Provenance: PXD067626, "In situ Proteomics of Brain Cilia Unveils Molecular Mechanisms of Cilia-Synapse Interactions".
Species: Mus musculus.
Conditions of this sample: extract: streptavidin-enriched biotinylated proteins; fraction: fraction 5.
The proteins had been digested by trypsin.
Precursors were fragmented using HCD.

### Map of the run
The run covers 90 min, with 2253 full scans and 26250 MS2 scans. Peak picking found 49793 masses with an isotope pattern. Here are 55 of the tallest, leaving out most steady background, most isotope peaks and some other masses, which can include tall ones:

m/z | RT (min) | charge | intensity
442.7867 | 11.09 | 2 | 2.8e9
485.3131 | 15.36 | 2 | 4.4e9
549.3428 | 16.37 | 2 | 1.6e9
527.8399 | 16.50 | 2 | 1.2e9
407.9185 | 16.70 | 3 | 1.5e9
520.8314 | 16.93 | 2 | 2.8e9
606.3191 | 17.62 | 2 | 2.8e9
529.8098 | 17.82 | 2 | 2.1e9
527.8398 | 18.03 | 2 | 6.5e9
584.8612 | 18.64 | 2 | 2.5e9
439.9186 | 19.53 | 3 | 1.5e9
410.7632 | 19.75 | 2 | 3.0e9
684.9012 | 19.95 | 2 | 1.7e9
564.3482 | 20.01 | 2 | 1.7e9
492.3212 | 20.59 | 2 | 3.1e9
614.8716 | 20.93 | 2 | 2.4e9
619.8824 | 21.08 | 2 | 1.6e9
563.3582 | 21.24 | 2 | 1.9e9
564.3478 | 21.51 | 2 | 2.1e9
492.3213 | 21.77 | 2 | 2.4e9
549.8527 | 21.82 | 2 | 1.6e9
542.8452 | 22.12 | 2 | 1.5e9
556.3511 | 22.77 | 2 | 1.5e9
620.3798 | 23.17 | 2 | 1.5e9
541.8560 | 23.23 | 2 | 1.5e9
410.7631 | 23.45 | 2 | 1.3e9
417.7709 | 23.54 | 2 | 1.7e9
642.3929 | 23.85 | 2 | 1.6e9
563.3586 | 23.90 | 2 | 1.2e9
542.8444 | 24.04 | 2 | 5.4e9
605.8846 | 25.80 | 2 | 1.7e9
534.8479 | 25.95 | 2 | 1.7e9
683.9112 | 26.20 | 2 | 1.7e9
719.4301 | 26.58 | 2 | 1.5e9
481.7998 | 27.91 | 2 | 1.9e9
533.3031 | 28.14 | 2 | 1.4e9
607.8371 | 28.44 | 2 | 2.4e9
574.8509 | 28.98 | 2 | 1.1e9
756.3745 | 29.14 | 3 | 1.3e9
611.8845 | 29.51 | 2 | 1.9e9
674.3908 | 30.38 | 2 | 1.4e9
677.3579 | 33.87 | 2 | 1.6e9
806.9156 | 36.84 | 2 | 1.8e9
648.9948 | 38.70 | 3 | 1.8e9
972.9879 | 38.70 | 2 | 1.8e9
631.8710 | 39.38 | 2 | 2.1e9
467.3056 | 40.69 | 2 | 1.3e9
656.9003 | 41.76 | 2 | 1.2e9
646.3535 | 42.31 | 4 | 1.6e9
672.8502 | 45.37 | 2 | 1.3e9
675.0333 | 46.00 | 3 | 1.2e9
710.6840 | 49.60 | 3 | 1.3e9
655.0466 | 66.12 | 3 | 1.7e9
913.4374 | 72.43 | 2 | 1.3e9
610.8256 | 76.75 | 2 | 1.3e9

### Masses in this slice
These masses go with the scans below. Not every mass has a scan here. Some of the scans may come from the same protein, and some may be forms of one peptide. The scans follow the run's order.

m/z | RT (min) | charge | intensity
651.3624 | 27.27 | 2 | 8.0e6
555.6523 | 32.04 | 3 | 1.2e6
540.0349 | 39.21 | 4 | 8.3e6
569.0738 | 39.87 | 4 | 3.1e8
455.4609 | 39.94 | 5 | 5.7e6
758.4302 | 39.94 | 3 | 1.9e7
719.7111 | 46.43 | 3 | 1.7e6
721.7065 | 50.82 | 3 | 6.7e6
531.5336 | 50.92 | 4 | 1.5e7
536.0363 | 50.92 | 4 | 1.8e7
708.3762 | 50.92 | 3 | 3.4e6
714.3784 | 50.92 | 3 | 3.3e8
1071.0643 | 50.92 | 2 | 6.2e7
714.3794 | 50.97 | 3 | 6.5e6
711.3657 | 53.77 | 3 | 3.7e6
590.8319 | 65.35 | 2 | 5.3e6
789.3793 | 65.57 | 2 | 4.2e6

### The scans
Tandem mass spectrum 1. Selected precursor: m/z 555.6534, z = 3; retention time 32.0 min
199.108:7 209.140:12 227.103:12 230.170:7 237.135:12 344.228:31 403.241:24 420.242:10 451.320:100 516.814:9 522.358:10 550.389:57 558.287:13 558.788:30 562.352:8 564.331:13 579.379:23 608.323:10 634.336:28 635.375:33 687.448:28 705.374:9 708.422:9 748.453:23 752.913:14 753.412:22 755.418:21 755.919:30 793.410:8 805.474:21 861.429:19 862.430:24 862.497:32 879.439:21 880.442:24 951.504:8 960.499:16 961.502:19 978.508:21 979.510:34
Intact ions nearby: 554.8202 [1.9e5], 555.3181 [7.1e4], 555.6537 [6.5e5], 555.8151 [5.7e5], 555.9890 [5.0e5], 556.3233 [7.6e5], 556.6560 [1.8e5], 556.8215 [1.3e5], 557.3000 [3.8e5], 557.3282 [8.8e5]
Candidates, best first:
#1 (tmtpro)-DVDASSVHVK(tmtpro) (confidence 0.99)
Fragment annotation: y1+ (451.320) | y2+ (550.389) | y3+ (687.448) | y3++ (344.228) | b1+ (420.242) | b3+ (634.336) | b4+ (705.374) | b6+ (879.439) | b7+ (978.508) | b8++ (558.287) | b6-H2O+ (861.429) | b7-H2O+ (960.499) | internal-VH-CO (209.140) | internal-VH (237.135) | b6+ isotope (880.442) | b7-H2O+ isotope (961.502)

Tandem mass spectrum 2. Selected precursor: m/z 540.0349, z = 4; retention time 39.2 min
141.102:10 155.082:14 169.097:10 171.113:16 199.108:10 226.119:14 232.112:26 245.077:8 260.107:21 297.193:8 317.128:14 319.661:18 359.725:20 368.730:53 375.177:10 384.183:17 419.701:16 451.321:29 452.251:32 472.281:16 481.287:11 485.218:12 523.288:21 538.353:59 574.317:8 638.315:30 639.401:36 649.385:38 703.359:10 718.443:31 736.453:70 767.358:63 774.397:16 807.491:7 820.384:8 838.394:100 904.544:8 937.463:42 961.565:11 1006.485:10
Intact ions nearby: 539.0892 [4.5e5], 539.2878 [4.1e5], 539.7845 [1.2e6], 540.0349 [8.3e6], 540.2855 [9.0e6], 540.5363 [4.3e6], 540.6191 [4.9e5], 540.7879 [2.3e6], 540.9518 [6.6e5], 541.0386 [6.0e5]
Candidates, best first:
#1 (tmtpro)-M(ox)ADEAVC(cam)VGPAPTSK(tmtpro) (confidence 0.99)
Fragment annotation: y1+ (451.321) | y2+ (538.353) | y3+ (639.401) | y4+ (736.453) | y4++ (368.730) | y5+ (807.491) | y6+ (904.544) | y7+ (961.565) | y7++ (481.287) | b1+ (452.251) | b2+ (523.288) | b3+ (638.315) | b4+ (767.358) | b5+ (838.394) | b6+ (937.463) | y4-H2O+ (718.443) | y4-H2O++ (359.725) | y7-H2O++ (472.281) | b3-CH4SO+ (574.317) | b4-CH4SO+ (703.359) | b5-CH4SO+ (774.397) | b5-H2O+ (820.384) | internal-PA-CO (141.102) | internal-GP (155.082) | internal-PA (169.097) | internal-AV (171.113) | internal-PT (199.108) | internal-GPA (226.119) | internal-VC(cam)-CO (232.112) | internal-DE (245.077) | internal-VC(cam) (260.107) | internal-C(cam)VG (317.128)

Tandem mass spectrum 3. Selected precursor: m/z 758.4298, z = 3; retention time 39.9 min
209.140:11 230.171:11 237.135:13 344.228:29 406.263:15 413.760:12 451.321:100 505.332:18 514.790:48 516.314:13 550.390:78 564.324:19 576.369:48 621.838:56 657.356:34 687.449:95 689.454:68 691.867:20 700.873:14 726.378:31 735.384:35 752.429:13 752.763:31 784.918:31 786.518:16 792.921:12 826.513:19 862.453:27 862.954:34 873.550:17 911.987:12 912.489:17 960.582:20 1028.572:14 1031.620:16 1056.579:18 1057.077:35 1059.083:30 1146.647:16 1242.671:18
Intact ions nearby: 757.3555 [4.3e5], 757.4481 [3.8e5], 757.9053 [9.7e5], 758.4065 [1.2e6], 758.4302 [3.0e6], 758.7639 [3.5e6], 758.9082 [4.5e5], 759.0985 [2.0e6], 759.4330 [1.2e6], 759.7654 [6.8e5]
Relative to scan 1, the neutral mass is about 608.33 Da heavier. The peaks in common include scan 1's y1+, y2+, y3+ and y3++. Shifted by that mass, divided by the ion's charge: scan 1's b1+ to 1028.572 (b7+ here), b3+ to 1242.671 (b9+ here), b8++ to 862.453 (b14++ here).
Candidates, best first:
#1 (tmtpro)-TVAIHSDVDASSVHVK(tmtpro) (confidence 0.99)
Fragment annotation: y1+ (451.321) | y2+ (550.390) | y3+ (687.449) | y3++ (344.228) | y4+ (786.518) | y5+ (873.550) | y6+ (960.582) | y7+ (1031.620) | y7++ (516.314) | y8+ (1146.647) | y12++ (792.921) | b1+ (406.263) | b2+ (505.332) | b3+ (576.369) | b4+ (689.454) | b5+ (826.513) | b5++ (413.760) | b7+ (1028.572) | b7++ (514.790) | b8++ (564.324) | b9+ (1242.671) | b9++ (621.838) | b10++ (657.356) | b11++ (700.873) | b14++ (862.453) | b15++ (911.987) | b11-H2O++ (691.867) | b12-H2O++ (735.384) | b13-H2O++ (784.918) | precursor-H2O+++ (752.429) | precursor-NH3+++ (752.763) | internal-VH-CO (209.140) | internal-VH (237.135) | b14++ isotope (862.954) | b15++ isotope (912.489)

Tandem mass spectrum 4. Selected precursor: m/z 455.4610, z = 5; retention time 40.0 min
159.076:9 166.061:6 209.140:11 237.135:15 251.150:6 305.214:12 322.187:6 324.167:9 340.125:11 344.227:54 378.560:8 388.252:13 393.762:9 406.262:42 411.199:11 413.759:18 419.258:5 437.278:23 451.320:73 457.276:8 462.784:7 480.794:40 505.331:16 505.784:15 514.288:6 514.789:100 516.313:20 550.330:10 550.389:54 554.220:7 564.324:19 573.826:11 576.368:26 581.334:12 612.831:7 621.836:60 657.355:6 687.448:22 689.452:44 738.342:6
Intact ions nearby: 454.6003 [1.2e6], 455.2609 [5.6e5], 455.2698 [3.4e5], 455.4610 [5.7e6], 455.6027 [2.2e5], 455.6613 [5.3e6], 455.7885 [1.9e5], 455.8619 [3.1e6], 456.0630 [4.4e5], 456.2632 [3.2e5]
Same neutral mass as scan 3, in a different charge state and at about the same time. Shared peaks include scan 3's b8++, b9++, b10++, y1+, y2+, y3+, y3++ and y7++.
Candidates, best first:
#1 (tmtpro)-TVAIHSDVDASSVHVK(tmtpro) (confidence 0.99)
Fragment annotation: y1+ (451.320) | y2+ (550.389) | y3+ (687.448) | y3++ (344.227) | y4++ (393.762) | y5++ (437.278) | y6++ (480.794) | y7++ (516.313) | y8++ (573.826) | b1+ (406.262) | b2+ (505.331) | b3+ (576.368) | b4+ (689.452) | b5++ (413.759) | b6++ (457.276) | b7++ (514.789) | b8++ (564.324) | b9++ (621.836) | b10++ (657.355) | b7-H2O++ (505.784) | b9-H2O++ (612.831) | internal-AS (159.076) | internal-VH-CO (209.140) | internal-VH (237.135) | internal-IH (251.150) | internal-AIH (322.187) | internal-SVH (324.167) | internal-HSD (340.125) | internal-SSVH (411.199) | intact tag (305.214)

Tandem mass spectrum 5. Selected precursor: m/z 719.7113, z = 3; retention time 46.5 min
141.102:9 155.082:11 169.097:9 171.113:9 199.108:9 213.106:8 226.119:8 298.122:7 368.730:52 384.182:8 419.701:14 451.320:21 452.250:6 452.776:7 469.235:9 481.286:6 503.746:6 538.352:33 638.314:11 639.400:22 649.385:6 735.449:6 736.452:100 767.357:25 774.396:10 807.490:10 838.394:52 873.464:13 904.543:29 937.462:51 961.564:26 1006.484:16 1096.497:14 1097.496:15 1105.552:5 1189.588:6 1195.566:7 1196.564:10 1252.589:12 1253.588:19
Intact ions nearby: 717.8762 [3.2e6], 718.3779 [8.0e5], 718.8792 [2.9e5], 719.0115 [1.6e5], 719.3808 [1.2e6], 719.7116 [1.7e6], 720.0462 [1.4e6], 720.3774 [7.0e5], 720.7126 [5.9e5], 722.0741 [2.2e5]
The same neutral mass as scan 2, in a different charge state, but 7 min later. Shared peaks include that scan's y2+, y3+, y4+, y4++, y5+, y6+, y7+ and y7++.
Candidates, best first:
#1 (tmtpro)-M(ox)ADEAVC(cam)VGPAPTSK(tmtpro) (confidence 0.99)
Fragment annotation: y1+ (451.320) | y2+ (538.352) | y3+ (639.400) | y4+ (736.452) | y4++ (368.730) | y5+ (807.490) | y6+ (904.543) | y6++ (452.776) | y7+ (961.564) | y7++ (481.286) | b1+ (452.250) | b3+ (638.314) | b4+ (767.357) | b5+ (838.394) | b6+ (937.462) | b7+ (1097.496) | b8+ (1196.564) | b9+ (1253.588) | b5-CH4SO+ (774.396) | b6-CH4SO+ (873.464) | b9-CH4SO+ (1189.588) | internal-PA-CO (141.102) | internal-GP (155.082) | internal-PA (169.097) | internal-AV (171.113) | internal-PT (199.108) | internal-GPA (226.119)

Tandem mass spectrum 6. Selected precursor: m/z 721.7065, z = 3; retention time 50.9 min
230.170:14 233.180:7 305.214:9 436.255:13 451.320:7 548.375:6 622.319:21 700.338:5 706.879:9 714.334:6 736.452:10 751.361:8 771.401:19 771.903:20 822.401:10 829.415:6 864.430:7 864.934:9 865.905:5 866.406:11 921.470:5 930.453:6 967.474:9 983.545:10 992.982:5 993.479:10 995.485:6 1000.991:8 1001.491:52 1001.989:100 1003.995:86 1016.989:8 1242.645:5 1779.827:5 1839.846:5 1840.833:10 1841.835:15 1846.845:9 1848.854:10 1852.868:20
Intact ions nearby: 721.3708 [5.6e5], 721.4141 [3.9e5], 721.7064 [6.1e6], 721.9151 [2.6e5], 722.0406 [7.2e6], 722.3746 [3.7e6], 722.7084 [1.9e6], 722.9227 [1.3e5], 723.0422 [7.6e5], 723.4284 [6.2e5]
Candidates, best first: unidentified

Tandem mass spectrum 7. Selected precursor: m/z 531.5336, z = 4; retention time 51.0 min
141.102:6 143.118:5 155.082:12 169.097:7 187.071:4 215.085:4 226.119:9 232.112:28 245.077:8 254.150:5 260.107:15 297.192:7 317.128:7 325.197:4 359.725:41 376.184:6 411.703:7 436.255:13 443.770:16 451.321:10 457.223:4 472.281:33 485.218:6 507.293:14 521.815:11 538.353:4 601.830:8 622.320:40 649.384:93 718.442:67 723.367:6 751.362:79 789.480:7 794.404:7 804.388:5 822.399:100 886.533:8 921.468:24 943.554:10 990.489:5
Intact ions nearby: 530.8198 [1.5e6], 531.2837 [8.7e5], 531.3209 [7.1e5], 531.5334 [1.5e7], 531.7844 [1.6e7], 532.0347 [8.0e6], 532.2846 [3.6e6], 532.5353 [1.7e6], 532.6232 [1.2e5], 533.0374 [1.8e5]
Candidates, best first:
#1 (tmtpro)-MADEAVC(cam)VGPAPT(-h2o)SK(tmtpro) (confidence 0.70)
#2 (tmtpro)-MADEAVC(cam)VGPAPTS(-h2o)K(tmtpro) (confidence 0.15)
The fragments leave the site open.
Fragment annotation for the first candidate: y1+ (451.321) | y2+ (538.353) | y4+ (718.442) | y4++ (359.725) | y5+ (789.480) | y6+ (886.533) | y6++ (443.770) | y7+ (943.554) | y7++ (472.281) | y8++ (521.815) | y9++ (601.830) | b1+ (436.255) | b2+ (507.293) | b3+ (622.320) | b4+ (751.362) | b5+ (822.399) | b6+ (921.468) | b5-H2O+ (804.388) | a4+ (723.367) | a5+ (794.404) | internal-PA-CO (141.102) | internal-GP (155.082) | internal-PA (169.097) | internal-AD (187.071) | internal-GPA (226.119) | internal-VC(cam)-CO (232.112) | internal-DE (245.077) | internal-VGP (254.150) | internal-VC(cam) (260.107) | internal-C(cam)VG (317.128)

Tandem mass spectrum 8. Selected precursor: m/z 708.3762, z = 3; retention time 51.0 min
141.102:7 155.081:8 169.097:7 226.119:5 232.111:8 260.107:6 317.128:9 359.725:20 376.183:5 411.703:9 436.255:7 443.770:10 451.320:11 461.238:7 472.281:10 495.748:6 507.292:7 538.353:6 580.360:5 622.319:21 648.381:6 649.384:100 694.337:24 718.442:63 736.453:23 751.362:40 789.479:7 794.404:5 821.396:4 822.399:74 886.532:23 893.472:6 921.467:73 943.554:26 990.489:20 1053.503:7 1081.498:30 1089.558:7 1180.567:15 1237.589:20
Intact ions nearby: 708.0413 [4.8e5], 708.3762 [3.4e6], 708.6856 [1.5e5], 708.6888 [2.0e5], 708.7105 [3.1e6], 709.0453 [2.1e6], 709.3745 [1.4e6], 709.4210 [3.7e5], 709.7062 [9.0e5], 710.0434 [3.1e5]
Candidates, best first:
#1 (tmtpro)-MADEAVC(cam)VGPAPT(-h2o)SK(tmtpro) (confidence 0.85)
Fragment annotation: y1+ (451.320) | y2+ (538.353) | y4+ (718.442) | y4++ (359.725) | y5+ (789.479) | y6+ (886.532) | y6++ (443.770) | y7+ (943.554) | y7++ (472.281) | b1+ (436.255) | b2+ (507.292) | b3+ (622.319) | b4+ (751.362) | b5+ (822.399) | b6+ (921.467) | b7+ (1081.498) | b8+ (1180.567) | b9+ (1237.589) | a5+ (794.404) | a6+ (893.472) | a7+ (1053.503) | internal-PA-CO (141.102) | internal-GP (155.081) | internal-PA (169.097) | internal-GPA (226.119) | internal-VC(cam)-CO (232.111) | internal-VC(cam) (260.107) | internal-C(cam)VG (317.128)

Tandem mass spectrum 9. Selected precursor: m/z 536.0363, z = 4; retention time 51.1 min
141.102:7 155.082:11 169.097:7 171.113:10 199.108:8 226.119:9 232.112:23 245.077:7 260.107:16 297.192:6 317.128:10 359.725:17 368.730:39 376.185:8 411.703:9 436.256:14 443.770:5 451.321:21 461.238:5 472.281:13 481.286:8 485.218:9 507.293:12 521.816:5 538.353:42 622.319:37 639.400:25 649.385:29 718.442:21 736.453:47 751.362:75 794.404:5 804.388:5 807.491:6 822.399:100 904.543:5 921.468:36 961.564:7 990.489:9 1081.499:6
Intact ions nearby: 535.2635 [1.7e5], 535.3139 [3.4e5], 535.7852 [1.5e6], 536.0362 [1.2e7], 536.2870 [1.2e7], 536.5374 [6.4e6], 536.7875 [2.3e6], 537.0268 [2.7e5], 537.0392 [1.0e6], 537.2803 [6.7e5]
Against scan 2, this peptide measures about 15.99 Da lighter. Recurring here: that scan's y2+, y3+, y4+, y4++, y5+, y6+, y7+ and y7++. Moved by the same mass: scan 2's b1+ to 436.256, b2+ to 507.293, b3+ to 622.319, b4+ to 751.362, b5+ to 822.399.
Candidates, best first:
#1 (tmtpro)-MADEAVC(cam)VGPAPTSK(tmtpro) (confidence 0.99)
Fragment annotation: y1+ (451.321) | y2+ (538.353) | y3+ (639.400) | y4+ (736.453) | y4++ (368.730) | y5+ (807.491) | y6+ (904.543) | y7+ (961.564) | y7++ (481.286) | b1+ (436.256) | b2+ (507.293) | b3+ (622.319) | b4+ (751.362) | b5+ (822.399) | b6+ (921.468) | b7+ (1081.499) | y4-H2O+ (718.442) | y4-H2O++ (359.725) | y6-H2O++ (443.770) | y7-H2O++ (472.281) | y8-H2O++ (521.816) | b5-H2O+ (804.388) | a5+ (794.404) | internal-PA-CO (141.102) | internal-GP (155.082) | internal-PA (169.097) | internal-AV (171.113) | internal-PT (199.108) | internal-GPA (226.119) | internal-VC(cam)-CO (232.112) | internal-DE (245.077) | internal-VC(cam) (260.107) | internal-C(cam)VG (317.128)

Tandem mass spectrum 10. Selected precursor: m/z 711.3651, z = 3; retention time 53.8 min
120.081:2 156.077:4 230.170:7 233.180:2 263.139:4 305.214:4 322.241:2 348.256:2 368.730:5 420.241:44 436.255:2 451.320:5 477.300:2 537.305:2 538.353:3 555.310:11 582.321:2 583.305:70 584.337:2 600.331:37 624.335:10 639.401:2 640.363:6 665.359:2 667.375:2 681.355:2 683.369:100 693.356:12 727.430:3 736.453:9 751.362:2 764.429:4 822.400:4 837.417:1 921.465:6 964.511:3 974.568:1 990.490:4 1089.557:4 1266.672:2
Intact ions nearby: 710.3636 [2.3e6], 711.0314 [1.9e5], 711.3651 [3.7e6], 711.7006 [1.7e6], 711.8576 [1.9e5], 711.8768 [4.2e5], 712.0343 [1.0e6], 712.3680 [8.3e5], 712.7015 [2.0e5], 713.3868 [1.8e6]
Candidates, best first:
#1 (tmtpro)-MADEAVC(triox)VGPAPTSK(tmtpro) (confidence 0.35)
Fragment annotation: y1+ (451.320) | y2+ (538.353) | y3+ (639.401) | y4+ (736.453) | y4++ (368.730) | b1+ (436.255) | b4+ (751.362) | b5+ (822.400) | b6+ (921.465) | intact tag (305.214)

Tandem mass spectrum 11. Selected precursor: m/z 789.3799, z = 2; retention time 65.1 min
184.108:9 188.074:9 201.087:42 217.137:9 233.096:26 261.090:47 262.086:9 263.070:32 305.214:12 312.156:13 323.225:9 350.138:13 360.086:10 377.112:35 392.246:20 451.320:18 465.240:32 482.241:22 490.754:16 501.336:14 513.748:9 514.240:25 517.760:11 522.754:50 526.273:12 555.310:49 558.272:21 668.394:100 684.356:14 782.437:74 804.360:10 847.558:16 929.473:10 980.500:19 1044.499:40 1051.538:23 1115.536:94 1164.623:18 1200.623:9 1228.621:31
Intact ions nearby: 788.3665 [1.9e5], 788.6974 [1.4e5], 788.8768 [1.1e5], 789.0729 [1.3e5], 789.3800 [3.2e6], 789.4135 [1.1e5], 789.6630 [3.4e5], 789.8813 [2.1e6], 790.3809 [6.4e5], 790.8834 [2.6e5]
Candidates, best first:
#1 (tmtpro)-SYLNM(ox)DAIMEA (confidence 0.99)
Fragment annotation: y3+ (350.138) | b1+ (392.246) | b2+ (555.310) | b3+ (668.394) | b4+ (782.437) | b5+ (929.473) | b6+ (1044.499) | b7+ (1115.536) | b8+ (1228.621) | y2-H2O+ (201.087) | b6-CH4SO+ (980.500) | b7-CH4SO+ (1051.538) | b8-CH4SO+ (1164.623) | a8+ (1200.623) | internal-ME-CO (233.096) | internal-ME (261.090) | internal-NM(ox) (262.086) | internal-M(ox)D (263.070) | internal-NM(ox)D (377.112) | intact tag (305.214)

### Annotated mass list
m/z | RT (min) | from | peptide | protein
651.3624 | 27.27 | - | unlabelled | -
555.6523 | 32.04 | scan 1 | (tmtpro)-DVDASSVHVK(tmtpro) | Pcca
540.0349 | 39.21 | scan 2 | (tmtpro)-M(ox)ADEAVC(cam)VGPAPTSK(tmtpro) | Pcca
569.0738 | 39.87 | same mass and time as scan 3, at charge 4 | (tmtpro)-TVAIHSDVDASSVHVK(tmtpro) | Pcca
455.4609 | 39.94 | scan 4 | (tmtpro)-TVAIHSDVDASSVHVK(tmtpro) | Pcca
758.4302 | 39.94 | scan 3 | (tmtpro)-TVAIHSDVDASSVHVK(tmtpro) | Pcca
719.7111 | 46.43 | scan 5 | (tmtpro)-M(ox)ADEAVC(cam)VGPAPTSK(tmtpro) | Pcca
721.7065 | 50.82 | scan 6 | unlabelled | -
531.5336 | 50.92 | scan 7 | (tmtpro)-MADEAVC(cam)VGPAPT(-h2o)SK(tmtpro) (site uncertain) | Pcca
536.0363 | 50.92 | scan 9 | (tmtpro)-MADEAVC(cam)VGPAPTSK(tmtpro) | Pcca
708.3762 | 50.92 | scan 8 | (tmtpro)-MADEAVC(cam)VGPAPT(-h2o)SK(tmtpro) | Pcca
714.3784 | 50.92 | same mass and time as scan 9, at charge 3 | (tmtpro)-MADEAVC(cam)VGPAPTSK(tmtpro) | Pcca
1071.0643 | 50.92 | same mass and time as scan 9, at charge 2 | (tmtpro)-MADEAVC(cam)VGPAPTSK(tmtpro) | Pcca
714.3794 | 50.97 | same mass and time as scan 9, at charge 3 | (tmtpro)-MADEAVC(cam)VGPAPTSK(tmtpro) | Pcca
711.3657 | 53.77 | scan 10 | (tmtpro)-MADEAVC(triox)VGPAPTSK(tmtpro) (only a guess) | Pcca, if the peptide is right
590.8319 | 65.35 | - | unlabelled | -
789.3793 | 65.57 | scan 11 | (tmtpro)-SYLNM(ox)DAIMEA | Pcca

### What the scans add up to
- Scans 1, 2, 3, 4, 5, 7, 8, 9 and 11: 4 peptides of Propionyl-CoA carboxylase alpha chain, mitochondrial (Pcca, Q91ZA3). These scans cover residues 85-126 of its 724 residues. Scan 10 may belong here too.